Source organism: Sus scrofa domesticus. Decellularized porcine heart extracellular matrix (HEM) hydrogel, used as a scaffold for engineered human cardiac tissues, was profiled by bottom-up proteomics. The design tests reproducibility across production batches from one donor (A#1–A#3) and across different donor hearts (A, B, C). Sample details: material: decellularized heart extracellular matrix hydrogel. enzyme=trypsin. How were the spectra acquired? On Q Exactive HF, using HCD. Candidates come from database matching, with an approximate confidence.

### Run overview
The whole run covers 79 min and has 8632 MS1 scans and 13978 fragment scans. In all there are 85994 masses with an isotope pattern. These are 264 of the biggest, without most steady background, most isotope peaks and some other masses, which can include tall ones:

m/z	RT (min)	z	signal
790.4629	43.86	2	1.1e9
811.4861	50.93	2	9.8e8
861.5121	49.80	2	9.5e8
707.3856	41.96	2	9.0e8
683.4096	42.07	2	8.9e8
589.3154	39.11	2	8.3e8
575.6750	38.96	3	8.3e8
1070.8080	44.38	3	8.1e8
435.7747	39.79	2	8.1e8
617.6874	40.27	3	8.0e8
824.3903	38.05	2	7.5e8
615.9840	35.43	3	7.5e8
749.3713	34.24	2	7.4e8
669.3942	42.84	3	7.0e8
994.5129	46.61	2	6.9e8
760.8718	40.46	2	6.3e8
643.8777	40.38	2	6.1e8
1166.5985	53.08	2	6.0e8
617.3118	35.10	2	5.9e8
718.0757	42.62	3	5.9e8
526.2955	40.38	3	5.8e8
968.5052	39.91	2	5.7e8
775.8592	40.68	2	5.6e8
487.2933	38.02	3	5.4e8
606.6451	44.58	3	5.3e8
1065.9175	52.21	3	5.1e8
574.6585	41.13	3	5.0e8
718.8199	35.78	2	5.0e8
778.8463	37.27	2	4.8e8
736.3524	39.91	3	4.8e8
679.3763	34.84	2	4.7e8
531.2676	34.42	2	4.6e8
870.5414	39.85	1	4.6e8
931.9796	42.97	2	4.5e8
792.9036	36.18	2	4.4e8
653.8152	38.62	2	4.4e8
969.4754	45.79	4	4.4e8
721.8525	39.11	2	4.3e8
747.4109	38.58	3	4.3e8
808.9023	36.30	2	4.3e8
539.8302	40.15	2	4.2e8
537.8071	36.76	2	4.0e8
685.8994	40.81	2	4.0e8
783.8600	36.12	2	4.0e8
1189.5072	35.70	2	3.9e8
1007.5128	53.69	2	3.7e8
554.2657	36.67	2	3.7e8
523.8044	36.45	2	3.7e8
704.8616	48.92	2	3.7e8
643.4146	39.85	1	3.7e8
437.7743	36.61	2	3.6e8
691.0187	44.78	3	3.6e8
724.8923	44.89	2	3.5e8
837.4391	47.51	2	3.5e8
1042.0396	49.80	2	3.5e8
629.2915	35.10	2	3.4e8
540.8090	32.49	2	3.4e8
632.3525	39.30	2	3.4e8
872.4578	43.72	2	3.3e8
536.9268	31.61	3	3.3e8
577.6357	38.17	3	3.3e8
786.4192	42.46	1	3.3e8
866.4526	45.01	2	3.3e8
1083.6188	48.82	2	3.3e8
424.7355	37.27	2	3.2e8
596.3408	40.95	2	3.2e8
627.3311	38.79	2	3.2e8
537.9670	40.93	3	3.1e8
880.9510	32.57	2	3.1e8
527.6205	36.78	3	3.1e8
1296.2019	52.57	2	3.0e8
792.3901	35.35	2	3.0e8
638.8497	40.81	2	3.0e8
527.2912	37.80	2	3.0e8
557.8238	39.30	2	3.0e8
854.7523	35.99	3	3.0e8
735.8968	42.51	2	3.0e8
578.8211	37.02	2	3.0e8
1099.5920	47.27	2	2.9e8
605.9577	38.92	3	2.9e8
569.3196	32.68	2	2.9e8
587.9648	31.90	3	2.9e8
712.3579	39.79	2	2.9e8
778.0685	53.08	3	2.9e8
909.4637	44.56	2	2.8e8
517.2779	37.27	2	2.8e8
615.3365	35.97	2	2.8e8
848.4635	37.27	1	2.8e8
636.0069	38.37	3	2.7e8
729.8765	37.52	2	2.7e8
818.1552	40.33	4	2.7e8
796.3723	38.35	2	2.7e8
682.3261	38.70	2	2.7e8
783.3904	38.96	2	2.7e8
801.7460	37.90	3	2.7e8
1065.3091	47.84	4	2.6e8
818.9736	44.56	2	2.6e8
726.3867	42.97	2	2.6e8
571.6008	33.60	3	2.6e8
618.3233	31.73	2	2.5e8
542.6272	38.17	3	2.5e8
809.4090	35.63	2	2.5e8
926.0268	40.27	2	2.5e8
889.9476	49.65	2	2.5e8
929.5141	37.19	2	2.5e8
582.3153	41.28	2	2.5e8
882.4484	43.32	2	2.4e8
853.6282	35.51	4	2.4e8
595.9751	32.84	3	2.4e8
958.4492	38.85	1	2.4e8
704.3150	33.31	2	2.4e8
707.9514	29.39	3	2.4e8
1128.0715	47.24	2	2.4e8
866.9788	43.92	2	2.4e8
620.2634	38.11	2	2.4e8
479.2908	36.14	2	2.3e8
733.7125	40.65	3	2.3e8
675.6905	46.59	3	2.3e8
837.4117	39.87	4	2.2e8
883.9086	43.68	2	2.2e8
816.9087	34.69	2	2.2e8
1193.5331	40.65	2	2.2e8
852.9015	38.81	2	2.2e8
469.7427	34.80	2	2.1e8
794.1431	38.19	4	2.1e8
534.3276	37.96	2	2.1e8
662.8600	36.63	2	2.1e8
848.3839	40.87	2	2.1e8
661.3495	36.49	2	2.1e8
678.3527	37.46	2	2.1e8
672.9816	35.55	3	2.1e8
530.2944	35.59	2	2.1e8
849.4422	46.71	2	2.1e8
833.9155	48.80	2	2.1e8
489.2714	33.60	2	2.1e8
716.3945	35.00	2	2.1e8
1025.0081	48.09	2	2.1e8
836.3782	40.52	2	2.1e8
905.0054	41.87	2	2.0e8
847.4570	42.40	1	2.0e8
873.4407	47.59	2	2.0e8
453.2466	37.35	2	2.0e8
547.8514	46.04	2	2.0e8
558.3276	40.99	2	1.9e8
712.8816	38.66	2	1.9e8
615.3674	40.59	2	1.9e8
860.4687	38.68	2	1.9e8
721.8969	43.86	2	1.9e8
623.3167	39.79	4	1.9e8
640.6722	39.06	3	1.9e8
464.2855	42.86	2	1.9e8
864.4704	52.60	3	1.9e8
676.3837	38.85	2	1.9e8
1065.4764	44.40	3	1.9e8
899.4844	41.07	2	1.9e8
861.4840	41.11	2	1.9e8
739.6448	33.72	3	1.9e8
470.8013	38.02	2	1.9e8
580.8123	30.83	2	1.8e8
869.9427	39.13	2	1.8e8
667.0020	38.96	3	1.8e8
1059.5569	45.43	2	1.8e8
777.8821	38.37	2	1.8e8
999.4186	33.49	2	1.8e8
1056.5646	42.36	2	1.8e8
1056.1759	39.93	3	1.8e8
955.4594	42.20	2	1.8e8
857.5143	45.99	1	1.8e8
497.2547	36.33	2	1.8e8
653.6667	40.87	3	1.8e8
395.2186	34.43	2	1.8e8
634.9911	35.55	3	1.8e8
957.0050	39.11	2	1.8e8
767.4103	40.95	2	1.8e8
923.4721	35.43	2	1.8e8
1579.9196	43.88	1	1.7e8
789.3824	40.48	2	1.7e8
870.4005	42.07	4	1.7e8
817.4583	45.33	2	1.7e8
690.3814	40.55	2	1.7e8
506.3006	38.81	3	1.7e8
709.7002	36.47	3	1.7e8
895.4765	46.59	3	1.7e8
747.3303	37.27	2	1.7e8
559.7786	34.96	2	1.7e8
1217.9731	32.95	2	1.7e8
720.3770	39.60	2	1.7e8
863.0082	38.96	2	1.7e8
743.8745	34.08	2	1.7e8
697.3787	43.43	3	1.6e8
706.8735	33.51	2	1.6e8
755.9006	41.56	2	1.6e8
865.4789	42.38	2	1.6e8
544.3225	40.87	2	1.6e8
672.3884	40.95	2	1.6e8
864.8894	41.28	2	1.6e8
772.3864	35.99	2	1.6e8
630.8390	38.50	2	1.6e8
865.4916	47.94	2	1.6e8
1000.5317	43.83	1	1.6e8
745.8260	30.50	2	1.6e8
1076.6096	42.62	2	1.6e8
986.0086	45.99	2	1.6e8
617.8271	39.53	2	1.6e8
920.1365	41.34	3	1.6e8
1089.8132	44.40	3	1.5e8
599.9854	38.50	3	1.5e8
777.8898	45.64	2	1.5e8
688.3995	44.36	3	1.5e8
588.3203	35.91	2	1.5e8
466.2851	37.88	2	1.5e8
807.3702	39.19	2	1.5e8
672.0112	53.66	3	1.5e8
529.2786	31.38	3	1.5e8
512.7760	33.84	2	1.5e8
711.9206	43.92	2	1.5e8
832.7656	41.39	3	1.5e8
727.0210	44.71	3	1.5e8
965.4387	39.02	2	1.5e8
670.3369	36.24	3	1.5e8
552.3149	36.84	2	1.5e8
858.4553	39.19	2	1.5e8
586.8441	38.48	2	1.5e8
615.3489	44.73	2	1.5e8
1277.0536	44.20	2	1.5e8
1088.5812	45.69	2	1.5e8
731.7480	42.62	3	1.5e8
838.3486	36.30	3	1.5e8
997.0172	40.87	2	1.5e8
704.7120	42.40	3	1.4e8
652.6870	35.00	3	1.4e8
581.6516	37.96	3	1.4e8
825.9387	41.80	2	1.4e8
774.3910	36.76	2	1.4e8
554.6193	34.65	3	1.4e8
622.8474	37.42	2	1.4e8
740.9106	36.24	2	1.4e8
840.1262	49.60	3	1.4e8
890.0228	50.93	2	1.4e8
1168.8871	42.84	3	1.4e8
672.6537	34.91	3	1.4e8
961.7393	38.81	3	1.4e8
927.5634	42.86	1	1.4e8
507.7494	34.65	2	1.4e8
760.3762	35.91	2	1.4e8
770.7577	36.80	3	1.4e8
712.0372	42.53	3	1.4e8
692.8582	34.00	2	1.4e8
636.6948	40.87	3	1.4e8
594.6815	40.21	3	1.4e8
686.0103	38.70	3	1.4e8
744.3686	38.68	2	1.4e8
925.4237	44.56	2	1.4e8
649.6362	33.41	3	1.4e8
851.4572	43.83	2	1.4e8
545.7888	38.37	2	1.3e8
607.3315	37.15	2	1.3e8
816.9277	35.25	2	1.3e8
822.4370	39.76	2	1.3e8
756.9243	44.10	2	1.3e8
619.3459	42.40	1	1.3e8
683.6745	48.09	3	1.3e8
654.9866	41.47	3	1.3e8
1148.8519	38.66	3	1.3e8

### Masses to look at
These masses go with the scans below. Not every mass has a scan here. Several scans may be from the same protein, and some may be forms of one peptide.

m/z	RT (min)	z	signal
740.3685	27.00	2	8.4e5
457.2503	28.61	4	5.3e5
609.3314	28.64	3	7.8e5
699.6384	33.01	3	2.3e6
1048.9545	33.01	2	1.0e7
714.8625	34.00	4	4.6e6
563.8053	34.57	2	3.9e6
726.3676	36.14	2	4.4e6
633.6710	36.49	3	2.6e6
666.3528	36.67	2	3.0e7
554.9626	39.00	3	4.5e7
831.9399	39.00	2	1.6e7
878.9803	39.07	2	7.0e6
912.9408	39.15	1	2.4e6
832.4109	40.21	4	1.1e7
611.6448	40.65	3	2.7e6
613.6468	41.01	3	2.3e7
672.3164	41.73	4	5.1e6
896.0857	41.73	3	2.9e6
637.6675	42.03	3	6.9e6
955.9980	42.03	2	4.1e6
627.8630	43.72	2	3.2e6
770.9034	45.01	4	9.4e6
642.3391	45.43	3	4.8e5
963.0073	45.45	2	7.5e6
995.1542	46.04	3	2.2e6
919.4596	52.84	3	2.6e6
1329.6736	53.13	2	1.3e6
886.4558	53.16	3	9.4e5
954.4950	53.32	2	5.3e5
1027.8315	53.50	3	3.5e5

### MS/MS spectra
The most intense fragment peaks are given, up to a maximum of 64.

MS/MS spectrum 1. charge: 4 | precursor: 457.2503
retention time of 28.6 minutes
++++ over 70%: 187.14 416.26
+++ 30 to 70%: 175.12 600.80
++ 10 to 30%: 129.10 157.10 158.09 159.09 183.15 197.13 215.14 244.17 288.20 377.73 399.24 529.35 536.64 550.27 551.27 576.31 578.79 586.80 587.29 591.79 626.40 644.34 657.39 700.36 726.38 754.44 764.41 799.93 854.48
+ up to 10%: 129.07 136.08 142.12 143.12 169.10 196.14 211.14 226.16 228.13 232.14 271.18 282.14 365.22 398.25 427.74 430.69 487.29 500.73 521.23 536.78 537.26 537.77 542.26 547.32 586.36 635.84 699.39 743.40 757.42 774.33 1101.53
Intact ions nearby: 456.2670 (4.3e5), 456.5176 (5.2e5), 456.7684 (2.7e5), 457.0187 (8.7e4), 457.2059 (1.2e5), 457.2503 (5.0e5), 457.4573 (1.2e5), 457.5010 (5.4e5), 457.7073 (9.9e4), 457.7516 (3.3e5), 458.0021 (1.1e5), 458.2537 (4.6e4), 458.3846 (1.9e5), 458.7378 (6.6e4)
Identified fragments:
ion	m/z
y(1) +R	175.12
y(2) +L	288.20
y(3) +Q	416.26
y(4) +I	529.35
y(5) +P	626.40
y(10)++	635.84
y(11)++ +E	700.36
y(12)++ +K	764.41
y(13)++ +A	799.93
y(15)+++ +GA	576.31
b(2) +VG	157.10
b(3) +A	228.13
b(10)++	550.27
b(11)++ +T	600.80
y(1)-NH3	158.09
y(2)-NH3	271.18
y(3)-H2O	398.25
y(3)-NH3	399.24
b(11)-H2O++	591.79
a(2)	129.10
int. GA	129.07
int. PI-CO	183.15
int. PI	211.14
Ranking:
1) VGAAKEEREETPIQLR [very strong, 99%]
Source protein: Telethonin (A0A8D1WEV3)

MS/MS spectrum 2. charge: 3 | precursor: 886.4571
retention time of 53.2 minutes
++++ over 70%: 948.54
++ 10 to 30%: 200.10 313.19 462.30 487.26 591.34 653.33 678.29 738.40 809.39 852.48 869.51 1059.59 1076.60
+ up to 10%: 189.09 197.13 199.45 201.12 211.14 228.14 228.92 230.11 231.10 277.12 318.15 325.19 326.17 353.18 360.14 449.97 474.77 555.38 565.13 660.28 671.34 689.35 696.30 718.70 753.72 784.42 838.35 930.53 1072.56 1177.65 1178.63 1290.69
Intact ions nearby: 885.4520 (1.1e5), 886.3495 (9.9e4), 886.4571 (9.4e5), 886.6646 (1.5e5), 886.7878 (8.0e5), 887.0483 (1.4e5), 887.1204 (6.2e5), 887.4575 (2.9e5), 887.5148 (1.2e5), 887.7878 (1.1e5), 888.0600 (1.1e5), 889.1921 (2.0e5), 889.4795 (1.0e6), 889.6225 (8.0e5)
Identified fragments:
ion	m/z
y(4)	462.30
y(5) +E	591.34
y(6) +F	738.40
y(8) +PL	948.54
y(8)++	474.77
y(9) +Q	1076.60
y(10) +T	1177.65
b(2) +ST	189.09
b(6)	696.30
b(7) +I	809.39
y(8)-H2O	930.53
y(9)-NH3	1059.59
b(3)-H2O	318.15
b(6)-H2O	678.29
int. AQ	200.10
int. SI	201.12
int. PL	211.14
int. TQ	230.11
int. TE	231.10
int. FE	277.12
int. IAQ	313.19
int. TEE	360.14
int. PLFE	487.26
int. PLFETT	689.35
Ranking:
1) STFC[Carbamidomethyl]SIIAQLTEETQPLFETTLK [strong, 90%]
Source protein: Alpha-protein kinase 3 (ALPK3, A0A8D0T162)

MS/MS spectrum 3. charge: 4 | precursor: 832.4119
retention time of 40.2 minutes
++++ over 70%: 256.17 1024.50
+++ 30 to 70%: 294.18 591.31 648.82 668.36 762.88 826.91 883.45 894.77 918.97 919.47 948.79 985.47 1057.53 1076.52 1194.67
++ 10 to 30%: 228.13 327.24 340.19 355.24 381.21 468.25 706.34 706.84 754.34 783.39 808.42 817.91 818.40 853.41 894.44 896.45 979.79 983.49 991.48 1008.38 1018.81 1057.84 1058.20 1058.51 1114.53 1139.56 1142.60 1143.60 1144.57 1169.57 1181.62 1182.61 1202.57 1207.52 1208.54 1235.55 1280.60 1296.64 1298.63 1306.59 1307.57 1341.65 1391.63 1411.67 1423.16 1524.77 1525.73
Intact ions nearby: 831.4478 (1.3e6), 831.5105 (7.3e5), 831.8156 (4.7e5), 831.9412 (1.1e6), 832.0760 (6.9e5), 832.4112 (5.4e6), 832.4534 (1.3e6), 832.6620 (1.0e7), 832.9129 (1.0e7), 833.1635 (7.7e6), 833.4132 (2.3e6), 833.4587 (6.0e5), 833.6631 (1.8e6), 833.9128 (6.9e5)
Identified fragments: none
Ranking: no peptide assigned

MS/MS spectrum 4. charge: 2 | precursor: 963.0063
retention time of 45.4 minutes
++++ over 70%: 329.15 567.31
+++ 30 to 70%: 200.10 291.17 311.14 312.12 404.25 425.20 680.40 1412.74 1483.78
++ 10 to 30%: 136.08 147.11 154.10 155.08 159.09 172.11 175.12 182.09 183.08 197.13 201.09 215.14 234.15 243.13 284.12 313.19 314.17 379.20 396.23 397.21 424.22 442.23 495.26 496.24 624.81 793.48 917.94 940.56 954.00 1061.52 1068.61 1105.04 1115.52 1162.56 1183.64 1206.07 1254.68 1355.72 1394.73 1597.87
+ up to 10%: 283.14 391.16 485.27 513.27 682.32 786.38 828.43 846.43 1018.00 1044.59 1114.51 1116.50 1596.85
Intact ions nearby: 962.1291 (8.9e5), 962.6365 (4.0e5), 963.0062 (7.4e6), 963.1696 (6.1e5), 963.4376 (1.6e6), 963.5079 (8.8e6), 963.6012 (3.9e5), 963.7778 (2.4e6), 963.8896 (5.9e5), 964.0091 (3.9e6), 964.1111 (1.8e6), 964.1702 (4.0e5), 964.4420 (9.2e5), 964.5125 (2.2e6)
Identified fragments:
ion	m/z
y(1) +K	147.11
y(2) +S	234.15
y(3) +G	291.17
y(4) +L	404.25
y(5) +Y	567.31
y(6) +L	680.40
y(7) +I	793.48
y(8) +F	940.56
y(9) +Q	1068.61
y(10) +D	1183.64
y(11) +A	1254.68
y(12) +T	1355.72
y(13) +G	1412.74
y(14) +A	1483.78
y(15) +L	1596.85
b(2) +QA	200.10
b(3) +E	329.15
b(4) +L	442.23
b(5) +A	513.27
y(13)-H2O	1394.73
b(2)-H2O	182.09
b(2)-NH3	183.08
b(3)-H2O	311.14
b(3)-NH3	312.12
b(4)-H2O	424.22
b(4)-NH3	425.20
b(5)-H2O	495.26
b(5)-NH3	496.24
b(11)-H2O	1114.51
a(2)	172.11
a(5)	485.27
parent-H2O++	954.00
int. AE	201.09
int. EL-CO	215.14
int. EL	243.13
int. AEL	314.17
imm(Y)	136.08
b(11)-H2O isotope	1115.52
y(15) isotope	1597.87
Ranking:
1) QAELAGTADQFILYLGSK [very strong, 99%]
Source protein: Laminin subunit alpha-4 (A0A4X1V4N3)

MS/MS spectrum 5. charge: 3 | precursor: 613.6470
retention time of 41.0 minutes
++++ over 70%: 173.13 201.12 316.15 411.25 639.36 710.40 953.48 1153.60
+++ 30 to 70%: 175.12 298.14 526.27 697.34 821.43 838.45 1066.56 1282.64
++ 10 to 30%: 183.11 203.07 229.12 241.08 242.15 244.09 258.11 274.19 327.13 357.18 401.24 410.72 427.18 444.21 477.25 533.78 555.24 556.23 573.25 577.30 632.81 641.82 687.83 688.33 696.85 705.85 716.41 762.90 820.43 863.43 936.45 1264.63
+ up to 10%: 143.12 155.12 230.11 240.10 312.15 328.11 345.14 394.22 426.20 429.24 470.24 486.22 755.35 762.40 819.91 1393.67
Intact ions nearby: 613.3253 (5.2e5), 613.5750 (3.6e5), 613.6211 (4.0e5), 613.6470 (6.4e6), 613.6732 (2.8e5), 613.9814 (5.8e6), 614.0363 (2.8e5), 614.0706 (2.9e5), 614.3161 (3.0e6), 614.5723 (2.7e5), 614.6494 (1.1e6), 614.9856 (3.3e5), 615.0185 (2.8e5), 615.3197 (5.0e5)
Identified fragments:
ion	m/z
y(1) +R	175.12
y(2) +V	274.19
y(3) +H	411.25
y(4) +D	526.27
y(5) +L	639.36
y(6) +A	710.40
y(7) +Q	838.45
y(8) +D	953.48
y(8)++	477.25
y(9) +L	1066.56
y(9)++	533.78
y(10) +S	1153.60
y(10)++	577.30
y(11) +E	1282.64
y(11)++	641.82
y(12)++ +Q	705.85
y(13)++ +L	762.40
y(14)++ +D	819.91
y(15)++ +S	863.43
b(2) +LS	201.12
b(3) +D	316.15
b(4) +L	429.24
y(3)-NH3	394.22
y(7)-NH3	821.43
y(7)-H2O++	410.72
y(8)-NH3	936.45
y(11)-H2O	1264.63
y(11)-H2O++	632.81
y(12)-NH3	1393.67
y(12)-H2O++	696.85
y(12)-NH3++	697.34
b(2)-H2O	183.11
b(3)-H2O	298.14
a(2)	173.13
a(4)	401.24
int. SD	203.07
int. DL	229.12
int. QE-CO	230.11
int. QE-H2O	240.10
int. LQ	242.15
int. DQ	244.09
int. QE	258.11
int. QES-H2O	327.13
int. QES	345.14
int. DLQ	357.18
int. SDLQ	444.21
int. DLQE	486.22
y(13)++ isotope	762.90
Ranking:
1) LSDLQESLDQALDHVR [very strong, 99%]
Source protein: Laminin subunit alpha-4 (A0A4X1V4N3)

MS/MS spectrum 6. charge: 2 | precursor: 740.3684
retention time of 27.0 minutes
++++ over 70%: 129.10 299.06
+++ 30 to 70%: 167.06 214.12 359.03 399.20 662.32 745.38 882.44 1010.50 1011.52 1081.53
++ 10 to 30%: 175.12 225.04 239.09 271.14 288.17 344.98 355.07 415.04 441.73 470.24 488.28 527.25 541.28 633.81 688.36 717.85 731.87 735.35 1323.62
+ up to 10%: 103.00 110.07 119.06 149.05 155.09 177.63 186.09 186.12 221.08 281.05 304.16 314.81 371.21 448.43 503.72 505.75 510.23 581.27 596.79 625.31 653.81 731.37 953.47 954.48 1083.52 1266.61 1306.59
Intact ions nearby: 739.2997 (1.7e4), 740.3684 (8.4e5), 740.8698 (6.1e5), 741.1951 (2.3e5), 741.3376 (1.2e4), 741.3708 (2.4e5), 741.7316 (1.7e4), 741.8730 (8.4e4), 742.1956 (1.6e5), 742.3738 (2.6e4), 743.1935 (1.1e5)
Identified fragments:
ion	m/z
y(1) +R	175.12
y(2) +E	304.16
y(4) +AL	488.28
y(6) +AE	688.36
y(7) +G	745.38
y(8) +H	882.44
y(8)++	441.73
y(9) +A	953.47
y(10) +G	1010.50
y(10)++	505.75
y(11) +A	1081.53
y(11)++	541.28
y(13) +GQ	1266.61
y(13)++	633.81
y(14) +G	1323.62
y(14)++	662.32
b(2) +[Carbamidomethyl]-VG	214.12
b(3) +G	271.14
b(4) +Q	399.20
b(5) +A	470.24
b(6) +G	527.25
b(8) +AH	735.35
y(12)-NH3++	596.79
y(14)-NH3	1306.59
y(14)-NH3++	653.81
b(6)-NH3	510.23
b(7)-NH3	581.27
a(1)	129.10
a(2)	186.12
a(4)	371.21
parent-H2O++	731.37
parent-NH3++	731.87
int. GQ	186.09
imm(H)	110.07
Ranking:
1) [Carbamidomethyl]-VGGQAGAHGAEALER [moderate, 80%]
2) other [very weak, 20%]
Source protein: Hemoglobin subunit alpha (HBA, P01965) (or a close relative), if the peptide is right

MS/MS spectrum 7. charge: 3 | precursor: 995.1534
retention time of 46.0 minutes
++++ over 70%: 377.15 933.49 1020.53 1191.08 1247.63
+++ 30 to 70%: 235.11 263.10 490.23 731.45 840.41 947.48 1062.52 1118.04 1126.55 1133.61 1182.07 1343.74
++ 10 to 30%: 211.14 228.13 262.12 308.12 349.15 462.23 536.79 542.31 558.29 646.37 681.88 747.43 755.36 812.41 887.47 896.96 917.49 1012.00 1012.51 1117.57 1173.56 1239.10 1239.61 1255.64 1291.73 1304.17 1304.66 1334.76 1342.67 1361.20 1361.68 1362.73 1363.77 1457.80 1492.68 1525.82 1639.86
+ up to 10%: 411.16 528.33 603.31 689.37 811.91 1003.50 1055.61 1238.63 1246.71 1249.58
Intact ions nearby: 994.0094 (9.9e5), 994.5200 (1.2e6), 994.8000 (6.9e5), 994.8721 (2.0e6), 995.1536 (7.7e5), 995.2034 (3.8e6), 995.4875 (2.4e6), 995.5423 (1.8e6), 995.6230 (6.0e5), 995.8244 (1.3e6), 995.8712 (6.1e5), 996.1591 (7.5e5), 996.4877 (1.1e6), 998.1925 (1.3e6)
Identified fragments:
ion	m/z
y(6)	731.45
y(9)++ +PED	536.79
y(13)++	755.36
y(14)++ +I	811.91
y(15)++ +G	840.41
y(16)++ +L	896.96
y(17)++ +T	947.48
y(18)++ +E	1012.00
y(19)++ +T	1062.52
y(20)++ +Q	1126.55
y(21)++ +E	1191.08
y(22)++ +L	1247.63
y(23)++ +L	1304.17
b(2) +DF	263.10
b(3) +N	377.15
b(4) +L	490.23
b(5) +L	603.31
y(13)-NH3	1492.68
y(18)-NH3++	1003.50
y(20)-NH3++	1118.04
y(21)-H2O++	1182.07
y(22)-NH3++	1239.10
b(10)-H2O	1173.56
a(2)	235.11
a(3)	349.15
a(4)	462.23
int. NL	228.13
int. FN	262.12
y(14)++ isotope	812.41
y(18)++ isotope	1012.51
y(23)++ isotope	1304.66
Ranking:
1) DFNLLEQTETLGIGYGC[Carbamidomethyl]PEDSLISRR [very strong, 99%]
Source protein: Laminin subunit alpha-4 (A0A4X1V4N3)

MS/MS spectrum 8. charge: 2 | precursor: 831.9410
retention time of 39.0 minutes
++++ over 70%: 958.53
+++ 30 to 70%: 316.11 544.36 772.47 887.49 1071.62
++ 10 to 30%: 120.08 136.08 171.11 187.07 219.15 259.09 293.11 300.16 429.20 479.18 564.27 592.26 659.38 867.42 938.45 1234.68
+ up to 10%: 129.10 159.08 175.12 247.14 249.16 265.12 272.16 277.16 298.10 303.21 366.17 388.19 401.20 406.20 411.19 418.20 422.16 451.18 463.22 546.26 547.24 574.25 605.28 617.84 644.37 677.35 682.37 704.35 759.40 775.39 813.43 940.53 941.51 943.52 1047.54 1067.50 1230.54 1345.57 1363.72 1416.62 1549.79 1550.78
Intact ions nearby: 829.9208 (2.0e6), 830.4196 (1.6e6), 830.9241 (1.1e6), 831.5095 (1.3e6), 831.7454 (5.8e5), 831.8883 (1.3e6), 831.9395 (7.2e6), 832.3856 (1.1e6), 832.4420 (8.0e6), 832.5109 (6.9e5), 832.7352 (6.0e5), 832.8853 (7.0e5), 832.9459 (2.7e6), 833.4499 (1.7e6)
Identified fragments:
ion	m/z
y(2) +RK	303.21
y(4) +QL	544.36
y(5) +D	659.38
y(6) +L	772.47
y(7) +D	887.49
y(8) +A	958.53
y(9) +I	1071.62
y(10) +Y	1234.68
y(10)++	617.84
y(11) +E	1363.72
y(11)++	682.37
y(13) +GE	1549.79
y(13)++	775.39
b(2) +IG	171.11
b(3) +E	300.16
b(4) +E	429.20
b(5) +Y	592.26
y(1)-H2O	129.10
y(8)-H2O	940.53
y(8)-NH3	941.51
b(4)-H2O	411.19
b(5)-H2O	574.25
a(3)	272.16
a(4)	401.20
a(5)	564.27
int. GE-CO	159.08
int. GE	187.07
int. YI-CO	249.16
int. EE	259.09
int. EY-CO	265.12
int. YI	277.16
int. EY	293.11
int. GEE-H2O	298.10
int. GEE	316.11
int. EYI-H2O	388.19
int. EYI	406.20
int. EEY	422.16
int. YIAD	463.22
int. GEEY	479.18
imm(Y)	136.08
y(13) isotope	1550.78
Ranking:
1) IGEEYIADLDQLRK [very strong, 99%]
Source protein: Alpha-1,4 glucan phosphorylase (A0A8D2C2H4)

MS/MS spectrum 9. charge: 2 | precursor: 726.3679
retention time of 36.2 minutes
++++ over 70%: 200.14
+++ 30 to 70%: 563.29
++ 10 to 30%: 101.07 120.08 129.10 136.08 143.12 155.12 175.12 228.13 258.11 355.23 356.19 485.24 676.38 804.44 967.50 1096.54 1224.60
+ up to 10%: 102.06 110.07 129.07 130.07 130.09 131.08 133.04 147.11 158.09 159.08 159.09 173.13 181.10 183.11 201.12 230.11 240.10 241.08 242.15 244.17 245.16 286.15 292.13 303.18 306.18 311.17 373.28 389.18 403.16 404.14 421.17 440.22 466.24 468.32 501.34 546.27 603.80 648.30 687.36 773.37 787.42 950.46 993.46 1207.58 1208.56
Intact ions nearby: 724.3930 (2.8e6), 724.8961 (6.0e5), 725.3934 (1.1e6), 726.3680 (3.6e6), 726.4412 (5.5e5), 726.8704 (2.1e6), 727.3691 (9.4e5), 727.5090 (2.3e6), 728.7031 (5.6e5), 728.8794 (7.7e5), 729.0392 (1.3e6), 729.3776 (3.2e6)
Identified fragments:
ion	m/z
y(1) +R	175.12
y(2) +Q	303.18
y(3) +Y	466.24
y(4) +P	563.29
y(5) +L	676.38
y(6) +Q	804.44
y(7) +Y	967.50
y(8) +E	1096.54
y(9) +Q	1224.60
b(2) +[Carbamidomethyl]-GL	228.13
b(3) +Q	356.19
b(4) +E	485.24
b(5) +Y	648.30
y(1)-NH3	158.09
y(2)-NH3	286.15
y(4)-NH3	546.27
y(6)-NH3	787.42
y(9)-NH3	1207.58
y(9)-H2O++	603.80
a(2)	200.14
int. QE-CO	230.11
int. QE-H2O	240.10
int. LQ	242.15
int. QE	258.11
int. YQ	292.13
int. PYQ	389.18
int. QEY-H2O	403.16
int. QEY	421.17
imm(Q)	101.07
imm(E)	102.06
imm(Y)	136.08
Ranking:
1) [Carbamidomethyl]-GLQEYQLPYQR [moderate, 70%]
2) other [very weak, 30%]
Source protein: Telethonin (A0A8D1WEV3), if the peptide is right

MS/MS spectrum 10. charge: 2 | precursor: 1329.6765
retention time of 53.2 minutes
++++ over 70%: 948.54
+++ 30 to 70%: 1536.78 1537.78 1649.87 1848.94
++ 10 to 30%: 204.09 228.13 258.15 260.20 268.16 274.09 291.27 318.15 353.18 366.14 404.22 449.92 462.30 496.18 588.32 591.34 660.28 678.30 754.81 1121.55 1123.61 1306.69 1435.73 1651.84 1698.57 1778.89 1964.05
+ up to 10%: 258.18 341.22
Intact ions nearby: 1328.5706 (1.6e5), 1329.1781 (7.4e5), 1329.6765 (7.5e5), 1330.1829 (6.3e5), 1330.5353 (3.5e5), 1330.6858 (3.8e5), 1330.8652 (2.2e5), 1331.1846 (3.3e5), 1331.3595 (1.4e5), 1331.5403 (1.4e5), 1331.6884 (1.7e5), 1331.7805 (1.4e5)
Identified fragments:
ion	m/z
y(2) +LK	260.20
y(4) +TT	462.30
y(5) +E	591.34
y(8) +PLF	948.54
y(11) +ETQ	1306.69
y(12) +E	1435.73
y(13) +T	1536.78
y(14) +L	1649.87
y(16) +AQ	1848.94
b(4)	496.18
b(10)	1121.55
b(3)-H2O	318.15
b(6)-H2O	678.30
y(13) isotope	1537.78
Ranking:
1) STFC[Carbamidomethyl]SIIAQLTEETQPLFETTLK as its M+1 isotope [strong, 90%]
Source protein: Alpha-protein kinase 3 (ALPK3, A0A8D0T162)

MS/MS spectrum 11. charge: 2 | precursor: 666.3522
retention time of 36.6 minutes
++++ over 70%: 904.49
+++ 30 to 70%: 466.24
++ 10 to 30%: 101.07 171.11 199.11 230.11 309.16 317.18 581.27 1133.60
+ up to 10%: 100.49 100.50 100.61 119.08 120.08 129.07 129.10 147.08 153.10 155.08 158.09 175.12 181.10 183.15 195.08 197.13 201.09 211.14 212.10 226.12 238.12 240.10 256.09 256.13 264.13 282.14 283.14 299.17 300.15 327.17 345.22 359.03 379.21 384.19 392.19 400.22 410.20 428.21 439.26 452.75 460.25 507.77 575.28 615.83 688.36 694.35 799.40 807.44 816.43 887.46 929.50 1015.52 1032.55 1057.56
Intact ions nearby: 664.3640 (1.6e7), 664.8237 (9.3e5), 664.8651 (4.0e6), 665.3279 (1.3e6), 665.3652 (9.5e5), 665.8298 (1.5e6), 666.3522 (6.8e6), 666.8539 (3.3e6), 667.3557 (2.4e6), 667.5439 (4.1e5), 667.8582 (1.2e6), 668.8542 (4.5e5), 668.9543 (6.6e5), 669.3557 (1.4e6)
Identified fragments:
ion	m/z
y(1) +R	175.12
y(3) +GF	379.21
y(4) +S	466.24
y(5) +D	581.27
y(6) +L	694.35
y(7) +L	807.44
y(8) +P	904.49
y(8)++	452.75
y(9) +Q	1032.55
y(10) +T	1133.60
y(11)++ +P	615.83
b(2) +TP	199.11
b(3) +T	300.15
b(4) +Q	428.21
y(1)-NH3	158.09
y(8)-NH3	887.46
y(9)-NH3	1015.52
y(9)-H2O++	507.77
b(2)-H2O	181.10
b(3)-H2O	282.14
b(4)-H2O	410.20
a(2)	171.11
a(4)	400.22
int. PL-CO	183.15
int. PL	211.14
int. TQ-H2O	212.10
int. QP	226.12
int. TQ	230.11
int. PTQ-H2O	309.16
int. PTQ	327.17
int. PLLD	439.26
imm(Q)	101.07
imm(F)	120.08
Ranking:
1) TPTQPLLDSGFR [very strong, 99%]
Source protein: Tensin 1 (A0A8D1EGZ7)

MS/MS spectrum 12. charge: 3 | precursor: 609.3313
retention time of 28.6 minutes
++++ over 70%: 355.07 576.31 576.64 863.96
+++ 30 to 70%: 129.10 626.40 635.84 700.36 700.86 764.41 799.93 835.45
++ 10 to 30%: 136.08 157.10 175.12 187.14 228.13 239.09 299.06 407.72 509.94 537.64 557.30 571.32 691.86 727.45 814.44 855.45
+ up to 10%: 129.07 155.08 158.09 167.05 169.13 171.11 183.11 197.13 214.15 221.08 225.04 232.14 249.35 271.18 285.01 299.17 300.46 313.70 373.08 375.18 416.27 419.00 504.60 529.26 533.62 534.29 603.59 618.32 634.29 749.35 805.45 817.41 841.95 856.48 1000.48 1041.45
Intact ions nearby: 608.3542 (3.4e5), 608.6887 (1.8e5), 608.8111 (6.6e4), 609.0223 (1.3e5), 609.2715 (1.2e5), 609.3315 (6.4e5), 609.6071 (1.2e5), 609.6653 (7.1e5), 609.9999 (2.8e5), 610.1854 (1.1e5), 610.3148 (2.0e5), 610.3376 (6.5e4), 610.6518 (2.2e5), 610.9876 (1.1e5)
Same neutral mass as scan 1, in a different charge state and at about the same time. Recurring here: scan 1's y(1), y(3), y(5), y(10)++, y(11)++, y(12)++, y(13)++ and y(15)+++.
Identified fragments:
ion	m/z
y(1) +R	175.12
y(3) +QL	416.27
y(5) +PI	626.40
y(5)++	313.70
y(6) +T	727.45
y(9)++ +REE	571.32
y(10)++ +E	635.84
y(11)++ +E	700.36
y(12)++ +K	764.41
y(13)++ +A	799.93
y(13)+++	533.62
y(14)++ +A	835.45
y(14)+++	557.30
y(15)++ +G	863.96
y(15)+++	576.31
b(2) +VG	157.10
b(3) +A	228.13
b(4) +A	299.17
y(1)-NH3	158.09
y(2)-NH3	271.18
y(15)-NH3++	855.45
a(2)	129.10
int. GA	129.07
y(15)+++ isotope	576.64
y(11)++ isotope	700.86
Ranking:
1) VGAAKEEREETPIQLR [very strong, 99%]
Source protein: Telethonin (A0A8D1WEV3)

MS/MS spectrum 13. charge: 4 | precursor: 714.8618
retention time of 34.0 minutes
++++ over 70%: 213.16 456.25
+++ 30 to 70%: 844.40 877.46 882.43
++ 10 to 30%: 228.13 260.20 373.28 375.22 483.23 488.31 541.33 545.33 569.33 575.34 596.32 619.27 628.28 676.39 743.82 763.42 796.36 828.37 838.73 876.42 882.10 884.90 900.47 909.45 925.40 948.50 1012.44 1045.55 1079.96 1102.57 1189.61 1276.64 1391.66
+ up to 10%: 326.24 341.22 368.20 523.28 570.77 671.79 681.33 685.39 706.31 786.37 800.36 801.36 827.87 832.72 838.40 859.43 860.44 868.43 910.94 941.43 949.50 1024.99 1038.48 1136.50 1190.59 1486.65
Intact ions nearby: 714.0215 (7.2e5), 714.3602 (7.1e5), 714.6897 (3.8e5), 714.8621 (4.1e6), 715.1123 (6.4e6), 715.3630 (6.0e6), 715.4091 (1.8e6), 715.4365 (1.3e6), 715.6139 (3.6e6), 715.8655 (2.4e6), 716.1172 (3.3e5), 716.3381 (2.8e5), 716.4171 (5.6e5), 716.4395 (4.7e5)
Identified fragments:
ion	m/z
y(2) +LK	260.20
y(3) +L	373.28
y(4) +D	488.31
y(5) +S	575.34
y(6) +T	676.39
y(7) +S	763.42
y(8) +N	877.46
y(9) +A	948.50
y(10) +P	1045.55
y(10)++	523.28
y(11) +G	1102.57
y(12) +S	1189.61
y(13) +S	1276.64
y(14) +D	1391.66
y(17)++ +ESK	868.43
y(20)++ +PTD	1024.99
y(24)+++	844.40
y(25)+++ +I	882.10
b(2) +LV	213.16
b(3) +I	326.24
y(8)-NH3	860.44
int. PNR	368.20
int. PNRD	483.23
int. PNRDPT	681.33
y(25)+++ isotope	882.43
Ranking:
1) LVIPNRDPTDESKDSSGPANSTSDLLK [very strong, 99%]
Source protein: Tensin 1 (A0A8D1EGZ7)

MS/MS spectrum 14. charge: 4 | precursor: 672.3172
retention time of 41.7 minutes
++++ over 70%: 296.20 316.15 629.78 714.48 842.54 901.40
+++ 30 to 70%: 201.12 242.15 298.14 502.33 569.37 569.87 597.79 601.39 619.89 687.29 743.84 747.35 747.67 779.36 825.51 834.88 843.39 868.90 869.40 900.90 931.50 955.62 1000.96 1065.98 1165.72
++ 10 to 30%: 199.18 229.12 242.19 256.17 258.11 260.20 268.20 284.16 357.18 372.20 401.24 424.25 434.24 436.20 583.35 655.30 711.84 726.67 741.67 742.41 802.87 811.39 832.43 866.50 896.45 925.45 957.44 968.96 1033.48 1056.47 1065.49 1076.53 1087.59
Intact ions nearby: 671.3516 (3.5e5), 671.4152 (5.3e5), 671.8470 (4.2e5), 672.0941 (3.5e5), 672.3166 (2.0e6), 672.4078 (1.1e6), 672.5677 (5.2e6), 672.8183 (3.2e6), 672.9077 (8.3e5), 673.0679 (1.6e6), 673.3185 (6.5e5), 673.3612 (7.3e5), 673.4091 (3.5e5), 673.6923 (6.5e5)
Relative to scan 5, the neutral mass is about 847.32 Da heavier. The peaks in common include that scan's b(2) and b(3). Moved by the same mass, divided by the ion's charge: scan 5's y(8)++ to 900.90 (y(15)++ here), y(9)++ to 957.44 (y(16)++ here), y(10)++ to 1000.96 (y(17)++ here), y(11)++ to 1065.49 (y(18)++ here).
Identified fragments:
ion	m/z
y(3) +M[Oxidation]NR	436.20
y(10)++	629.78
y(11)++ +D	687.29
y(12)++ +L	743.84
y(13)++ +A	779.36
y(14)++ +Q	843.39
y(15)++ +D	900.90
y(16)++ +L	957.44
y(17)++ +S	1000.96
y(18)++ +E	1065.49
b(2) +LS	201.12
b(3) +D	316.15
y(3)-CH4SO	372.20
y(10)-CH4SO++	597.79
y(11)-CH4SO++	655.30
y(12)-CH4SO++	711.84
y(14)-CH4SO++	811.39
y(14)-NH3++	834.88
y(15)-CH4SO++	868.90
y(16)-CH4SO++	925.45
y(17)-CH4SO++	968.96
y(18)-CH4SO++	1033.48
y(18)-H2O++	1056.47
b(3)-H2O	298.14
int. DLQ	357.18
y(15)-CH4SO++ isotope	869.40
y(15)++ isotope	901.40
y(18)++ isotope	1065.98
Ranking:
1) LSDLQESLDQALDHVRDAEDM[Oxidation]NR [very strong, 99%]
Source protein: Laminin subunit alpha-4 (A0A4X1V4N3)

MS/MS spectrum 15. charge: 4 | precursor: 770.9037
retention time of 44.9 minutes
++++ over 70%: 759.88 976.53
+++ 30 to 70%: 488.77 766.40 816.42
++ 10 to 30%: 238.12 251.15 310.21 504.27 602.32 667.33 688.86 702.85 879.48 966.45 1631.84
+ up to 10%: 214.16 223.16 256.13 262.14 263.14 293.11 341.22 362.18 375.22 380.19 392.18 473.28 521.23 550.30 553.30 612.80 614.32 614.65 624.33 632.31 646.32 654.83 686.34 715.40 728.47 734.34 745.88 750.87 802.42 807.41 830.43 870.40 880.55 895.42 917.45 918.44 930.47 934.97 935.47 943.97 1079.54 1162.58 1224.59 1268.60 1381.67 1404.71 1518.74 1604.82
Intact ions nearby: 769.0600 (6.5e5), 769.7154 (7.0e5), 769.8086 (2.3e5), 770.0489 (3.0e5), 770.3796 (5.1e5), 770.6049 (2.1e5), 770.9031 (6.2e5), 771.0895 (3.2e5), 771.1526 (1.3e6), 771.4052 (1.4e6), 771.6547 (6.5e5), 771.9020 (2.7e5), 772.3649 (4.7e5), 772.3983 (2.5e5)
Identified fragments: none
Ranking: unidentified

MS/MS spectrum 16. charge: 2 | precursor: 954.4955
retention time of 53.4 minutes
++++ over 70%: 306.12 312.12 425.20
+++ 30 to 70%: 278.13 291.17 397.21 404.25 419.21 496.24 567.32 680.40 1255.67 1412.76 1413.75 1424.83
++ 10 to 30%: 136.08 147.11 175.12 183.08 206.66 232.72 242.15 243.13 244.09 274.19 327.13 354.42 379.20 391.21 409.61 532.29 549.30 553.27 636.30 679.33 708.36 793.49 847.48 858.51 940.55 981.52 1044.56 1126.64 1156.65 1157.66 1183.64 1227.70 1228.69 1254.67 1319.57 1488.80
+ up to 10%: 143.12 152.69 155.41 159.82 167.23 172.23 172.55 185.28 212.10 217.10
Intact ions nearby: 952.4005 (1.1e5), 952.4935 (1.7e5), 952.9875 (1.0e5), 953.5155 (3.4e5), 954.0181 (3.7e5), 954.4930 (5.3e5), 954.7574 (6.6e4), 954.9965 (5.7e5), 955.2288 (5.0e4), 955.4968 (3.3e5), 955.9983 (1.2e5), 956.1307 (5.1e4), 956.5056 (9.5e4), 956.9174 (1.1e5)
Relative to scan 4, the neutral mass is about 17.02 Da lighter. The peaks in common include scan 4's y(4), y(5), y(6), y(7), y(8), y(10), y(11) and y(13). Shifted by that mass: scan 4's b(2) to 183.08, b(3) to 312.12, b(4) to 425.20, b(5) to 496.24.
Identified fragments:
ion	m/z
y(1) +K	147.11
y(3) +GS	291.17
y(4) +L	404.25
y(5) +Y	567.32
y(6) +L	680.40
y(7) +I	793.49
y(8) +F	940.55
y(10) +DQ	1183.64
y(11) +A	1254.67
y(13) +GT	1412.76
b(2) +[Gln->pyro-Glu]-QA	183.08
b(3) +E	312.12
b(4) +L	425.20
b(5) +A	496.24
b(6) +G	553.27
y(5)-H2O	549.30
b(7)-H2O	636.30
a(4)	397.21
int. LAG	242.15
int. EL	243.13
int. DQ	244.09
imm(Y)	136.08
y(11) isotope	1255.67
Ranking:
1) [Gln->pyro-Glu]-QAELAGTADQFILYLGSK [very strong, 99%]
Source protein: Laminin subunit alpha-4 (A0A4X1V4N3)

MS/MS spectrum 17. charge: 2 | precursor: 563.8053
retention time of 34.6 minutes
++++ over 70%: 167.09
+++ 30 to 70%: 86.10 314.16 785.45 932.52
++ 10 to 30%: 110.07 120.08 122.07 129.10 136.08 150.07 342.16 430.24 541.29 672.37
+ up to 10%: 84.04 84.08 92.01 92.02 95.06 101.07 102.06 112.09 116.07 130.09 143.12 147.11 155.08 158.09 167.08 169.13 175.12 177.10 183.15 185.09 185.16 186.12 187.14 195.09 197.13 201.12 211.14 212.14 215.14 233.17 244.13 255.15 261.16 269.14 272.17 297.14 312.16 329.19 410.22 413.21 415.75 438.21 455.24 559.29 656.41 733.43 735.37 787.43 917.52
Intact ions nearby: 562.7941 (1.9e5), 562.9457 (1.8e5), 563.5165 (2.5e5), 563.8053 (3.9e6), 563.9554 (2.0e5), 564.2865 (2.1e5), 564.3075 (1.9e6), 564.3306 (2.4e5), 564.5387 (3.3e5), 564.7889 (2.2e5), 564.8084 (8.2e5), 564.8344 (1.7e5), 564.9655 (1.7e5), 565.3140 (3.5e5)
Identified fragments:
ion	m/z
y(1) +R	175.12
y(2) +P	272.17
y(3) +G	329.19
y(4) +T	430.24
y(5) +E	559.29
y(6) +I	672.37
y(7) +L	785.45
y(8) +F	932.52
b(1) +[Carbamidomethyl]-H	195.09
b(2) +F	342.16
b(3) +L	455.24
y(1)-NH3	158.09
y(2)-NH3	255.15
y(3)-NH3	312.16
y(4)-NH3	413.21
a(1)	167.09
a(2)	314.16
int. GP	155.08
int. FL-CO	233.17
int. FL	261.16
imm(E-H2O)	84.04
imm(L/I)	86.10
imm(E)	102.06
imm(H)	110.07
imm(R-NH3)	112.09
imm(F)	120.08
Ranking:
1) [Carbamidomethyl]-HFLIETGPR [moderate, 75%]
2) H[Carbamidomethyl]FLIETGPR [very weak, 15%]
Same sequence; the site is what is uncertain.
Source protein: Tensin 1 (A0A8D1EGZ7)

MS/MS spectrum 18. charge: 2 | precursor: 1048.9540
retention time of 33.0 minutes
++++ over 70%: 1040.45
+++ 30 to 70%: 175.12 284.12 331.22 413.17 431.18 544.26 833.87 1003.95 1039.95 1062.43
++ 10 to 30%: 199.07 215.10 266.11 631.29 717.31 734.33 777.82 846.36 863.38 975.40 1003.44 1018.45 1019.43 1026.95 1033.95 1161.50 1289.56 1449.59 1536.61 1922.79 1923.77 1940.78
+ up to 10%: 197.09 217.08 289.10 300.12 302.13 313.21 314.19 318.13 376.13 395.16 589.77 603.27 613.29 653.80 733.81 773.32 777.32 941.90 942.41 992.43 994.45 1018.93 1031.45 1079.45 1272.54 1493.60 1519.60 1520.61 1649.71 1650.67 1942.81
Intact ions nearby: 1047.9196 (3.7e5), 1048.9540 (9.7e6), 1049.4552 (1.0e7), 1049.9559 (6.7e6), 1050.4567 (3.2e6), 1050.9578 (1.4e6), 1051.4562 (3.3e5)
Identified fragments:
ion	m/z
y(1) +R	175.12
y(2) +R	331.22
y(5) +NC[Carbamidomethyl]E	734.33
y(6) +E	863.38
y(7) +E	992.43
y(8) +S	1079.45
y(9)++ +V	589.77
y(10)++ +Q	653.80
y(11)++ +C[Carbamidomethyl]	733.81
y(12)++ +S	777.32
y(13)++ +L	833.87
y(15)++ +SE	941.90
b(2) +[Acetyl]-AT	215.10
b(3) +S	302.13
b(4) +E	431.18
b(5) +L	544.26
b(6) +S	631.29
b(9) +C[Carbamidomethyl]QV	1018.45
b(16)	1922.79
y(2)-H2O	313.21
y(2)-NH3	314.19
y(4)-NH3	603.27
y(5)-NH3	717.31
y(6)-NH3	846.36
y(7)-NH3	975.40
y(8)-NH3	1062.43
y(9)-NH3	1161.50
y(10)-NH3	1289.56
y(11)-NH3	1449.59
y(12)-NH3	1536.61
y(13)-NH3	1649.71
b(2)-H2O	197.09
b(3)-H2O	284.12
b(4)-H2O	413.17
b(6)-H2O	613.29
b(7)-H2O	773.32
parent-H2O++	1039.95
parent-NH3++	1040.45
int. SE-H2O	199.07
int. SE	217.08
int. C[Carbamidomethyl]Q	289.10
int. TSE-H2O	300.12
int. TSE	318.13
int. SC[Carbamidomethyl]Q	376.13
y(12)++ isotope	777.82
y(15)++ isotope	942.41
Ranking:
1) [Acetyl]-ATSELSC[Carbamidomethyl]QVSEENC[Carbamidomethyl]ERR [very strong, 99%]
Source protein: Telethonin (A0A8D1WEV3)

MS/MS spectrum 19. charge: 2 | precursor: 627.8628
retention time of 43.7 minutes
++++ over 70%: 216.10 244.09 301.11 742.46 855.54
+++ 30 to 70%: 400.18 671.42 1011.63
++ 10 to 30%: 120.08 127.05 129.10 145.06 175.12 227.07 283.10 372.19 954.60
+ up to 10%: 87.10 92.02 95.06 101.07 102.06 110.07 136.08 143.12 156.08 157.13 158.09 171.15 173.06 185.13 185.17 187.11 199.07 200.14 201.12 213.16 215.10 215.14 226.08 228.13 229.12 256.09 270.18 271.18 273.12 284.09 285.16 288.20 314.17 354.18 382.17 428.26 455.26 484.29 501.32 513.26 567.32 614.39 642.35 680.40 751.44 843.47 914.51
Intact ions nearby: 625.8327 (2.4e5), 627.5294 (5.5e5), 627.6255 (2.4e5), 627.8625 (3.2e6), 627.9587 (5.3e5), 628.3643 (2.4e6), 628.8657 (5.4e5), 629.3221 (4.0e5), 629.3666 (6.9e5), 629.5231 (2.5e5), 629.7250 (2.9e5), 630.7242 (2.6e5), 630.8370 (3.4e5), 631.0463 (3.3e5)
Identified fragments: none
Ranking: no reliable match

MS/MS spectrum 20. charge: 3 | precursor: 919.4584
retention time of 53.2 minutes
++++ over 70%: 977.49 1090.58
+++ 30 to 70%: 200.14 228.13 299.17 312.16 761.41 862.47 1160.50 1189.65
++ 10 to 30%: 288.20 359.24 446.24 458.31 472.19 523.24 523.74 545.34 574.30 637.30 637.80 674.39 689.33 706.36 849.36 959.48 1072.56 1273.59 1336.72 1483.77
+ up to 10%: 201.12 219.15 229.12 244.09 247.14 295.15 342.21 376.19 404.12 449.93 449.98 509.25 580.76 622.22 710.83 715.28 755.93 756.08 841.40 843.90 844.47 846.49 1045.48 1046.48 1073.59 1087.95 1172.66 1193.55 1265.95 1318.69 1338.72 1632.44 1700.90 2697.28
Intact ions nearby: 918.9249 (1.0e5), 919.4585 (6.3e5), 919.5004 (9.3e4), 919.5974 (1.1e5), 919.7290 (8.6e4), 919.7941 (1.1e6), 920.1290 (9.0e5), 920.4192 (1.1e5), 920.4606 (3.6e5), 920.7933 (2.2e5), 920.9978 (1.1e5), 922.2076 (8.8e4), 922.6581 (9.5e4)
Identified fragments: none
Ranking: no peptide assigned

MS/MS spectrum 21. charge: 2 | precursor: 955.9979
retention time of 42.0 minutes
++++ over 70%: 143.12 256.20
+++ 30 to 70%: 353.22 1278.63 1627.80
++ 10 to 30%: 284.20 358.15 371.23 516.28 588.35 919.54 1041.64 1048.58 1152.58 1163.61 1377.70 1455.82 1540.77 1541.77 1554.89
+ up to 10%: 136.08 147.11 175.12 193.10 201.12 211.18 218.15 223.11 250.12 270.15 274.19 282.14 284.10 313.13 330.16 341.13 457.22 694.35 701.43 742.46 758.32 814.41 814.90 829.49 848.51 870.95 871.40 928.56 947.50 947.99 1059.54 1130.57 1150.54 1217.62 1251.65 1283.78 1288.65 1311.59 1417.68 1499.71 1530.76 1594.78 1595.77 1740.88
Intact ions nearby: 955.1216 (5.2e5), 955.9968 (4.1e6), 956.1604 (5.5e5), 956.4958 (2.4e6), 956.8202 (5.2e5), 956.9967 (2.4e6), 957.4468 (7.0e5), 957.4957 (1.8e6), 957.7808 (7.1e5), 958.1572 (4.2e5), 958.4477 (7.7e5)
Identified fragments:
ion	m/z
y(1) +K	147.11
y(2) +A	218.15
y(5) +RDV	588.35
y(6) +I	701.43
y(7) +F	848.51
y(8) +A	919.54
y(9) +E	1048.58
y(10) +D	1163.61
y(11) +D	1278.63
y(12) +V	1377.70
y(13) +Y	1540.77
y(14) +S	1627.80
y(14)++	814.41
y(15) +L	1740.88
y(15)++	870.95
b(2) +[Carbamidomethyl]-LL	284.20
b(3) +S	371.23
b(13)	1594.78
y(2)-NH3	201.12
b(3)-H2O	353.22
b(4)-H2O	516.28
a(1)	143.12
a(2)	256.20
parent-NH3++	947.50
imm(Y)	136.08
y(13) isotope	1541.77
b(13) isotope	1595.77
Ranking:
1) [Carbamidomethyl]-LLSYVDDEAFIRDVAK [strong, 85%]
2) other [very weak, 15%]
Source protein: Alpha-1,4 glucan phosphorylase (A0A8D2C2H4)

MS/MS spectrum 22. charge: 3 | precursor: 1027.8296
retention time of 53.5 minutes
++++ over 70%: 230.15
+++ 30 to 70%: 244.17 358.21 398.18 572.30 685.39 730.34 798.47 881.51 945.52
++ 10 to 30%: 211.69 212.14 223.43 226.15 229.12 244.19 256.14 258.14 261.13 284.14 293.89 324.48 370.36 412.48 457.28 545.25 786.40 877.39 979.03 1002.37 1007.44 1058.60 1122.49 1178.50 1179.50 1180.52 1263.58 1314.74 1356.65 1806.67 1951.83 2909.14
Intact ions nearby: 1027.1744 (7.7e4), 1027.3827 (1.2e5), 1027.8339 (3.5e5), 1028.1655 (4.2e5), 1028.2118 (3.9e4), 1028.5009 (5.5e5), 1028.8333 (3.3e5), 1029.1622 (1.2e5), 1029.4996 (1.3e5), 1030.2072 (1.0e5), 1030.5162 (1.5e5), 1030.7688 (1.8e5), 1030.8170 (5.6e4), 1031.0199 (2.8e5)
Identified fragments: none
Ranking: unknown

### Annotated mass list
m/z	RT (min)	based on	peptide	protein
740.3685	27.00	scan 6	[Carbamidomethyl]-VGGQAGAHGAEALER (uncertain)	HBA (or a close relative), if the peptide is right
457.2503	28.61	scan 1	VGAAKEEREETPIQLR	Telethonin (A0A8D1WEV3)
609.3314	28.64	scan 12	VGAAKEEREETPIQLR	Telethonin (A0A8D1WEV3)
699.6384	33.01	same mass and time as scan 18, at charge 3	[Acetyl]-ATSELSC[Carbamidomethyl]QVSEENC[Carbamidomethyl]ERR	Telethonin (A0A8D1WEV3)
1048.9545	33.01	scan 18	[Acetyl]-ATSELSC[Carbamidomethyl]QVSEENC[Carbamidomethyl]ERR	Telethonin (A0A8D1WEV3)
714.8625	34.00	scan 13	LVIPNRDPTDESKDSSGPANSTSDLLK	Tensin 1 (A0A8D1EGZ7)
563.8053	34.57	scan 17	[Carbamidomethyl]-HFLIETGPR (site uncertain)	Tensin 1 (A0A8D1EGZ7)
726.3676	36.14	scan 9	[Carbamidomethyl]-GLQEYQLPYQR (uncertain)	Telethonin (A0A8D1WEV3), if the peptide is right
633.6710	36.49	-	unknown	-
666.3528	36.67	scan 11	TPTQPLLDSGFR	Tensin 1 (A0A8D1EGZ7)
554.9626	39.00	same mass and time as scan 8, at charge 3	IGEEYIADLDQLRK	Alpha-1,4 glucan phosphorylase (A0A8D2C2H4)
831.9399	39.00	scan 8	IGEEYIADLDQLRK	Alpha-1,4 glucan phosphorylase (A0A8D2C2H4)
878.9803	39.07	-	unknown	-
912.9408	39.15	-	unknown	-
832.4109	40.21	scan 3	unknown	-
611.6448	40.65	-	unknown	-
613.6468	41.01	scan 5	LSDLQESLDQALDHVR	Laminin subunit alpha-4 (A0A4X1V4N3)
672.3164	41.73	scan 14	LSDLQESLDQALDHVRDAEDM[Oxidation]NR	Laminin subunit alpha-4 (A0A4X1V4N3)
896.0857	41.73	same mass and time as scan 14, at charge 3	LSDLQESLDQALDHVRDAEDM[Oxidation]NR	Laminin subunit alpha-4 (A0A4X1V4N3)
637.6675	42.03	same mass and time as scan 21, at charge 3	[Carbamidomethyl]-LLSYVDDEAFIRDVAK	Alpha-1,4 glucan phosphorylase (A0A8D2C2H4)
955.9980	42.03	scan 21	[Carbamidomethyl]-LLSYVDDEAFIRDVAK	Alpha-1,4 glucan phosphorylase (A0A8D2C2H4)
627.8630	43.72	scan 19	unknown	-
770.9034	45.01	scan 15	unknown	-
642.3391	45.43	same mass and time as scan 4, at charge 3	QAELAGTADQFILYLGSK	Laminin subunit alpha-4 (A0A4X1V4N3)
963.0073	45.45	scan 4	QAELAGTADQFILYLGSK	Laminin subunit alpha-4 (A0A4X1V4N3)
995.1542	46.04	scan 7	DFNLLEQTETLGIGYGC[Carbamidomethyl]PEDSLISRR	Laminin subunit alpha-4 (A0A4X1V4N3)
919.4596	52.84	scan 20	unknown	-
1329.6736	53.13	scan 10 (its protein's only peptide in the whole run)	STFC[Carbamidomethyl]SIIAQLTEETQPLFETTLK as its M+1 isotope	ALPK3 (rests on one peptide)
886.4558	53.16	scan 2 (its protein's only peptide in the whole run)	STFC[Carbamidomethyl]SIIAQLTEETQPLFETTLK	ALPK3 (rests on one peptide)
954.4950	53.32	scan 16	[Gln->pyro-Glu]-QAELAGTADQFILYLGSK	Laminin subunit alpha-4 (A0A4X1V4N3)
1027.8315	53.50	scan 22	unknown	-

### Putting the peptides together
- Scans 1, 12 and 18: 2 peptides of Telethonin (A0A8D1WEV3). These scans cover residues 2-18 and 99-114 of its 243 residues. Scan 9 may belong here too.
- Scans 4, 5, 7, 14 and 16: 4 peptides of Laminin subunit alpha-4 (A0A4X1V4N3). These scans cover residues 485-507, 872-889 and 1212-1237 of its 1824 residues.
- Scans 8 and 21: 2 peptides of Alpha-1,4 glucan phosphorylase (A0A8D2C2H4). These scans cover residues 1035-1064 of its 1369 residues.
- Scans 11, 13 and 17: 3 peptides of Tensin 1 (A0A8D1EGZ7). These scans cover residues 1364-1375, 1785-1793 and 1827-1853 of its 1994 residues.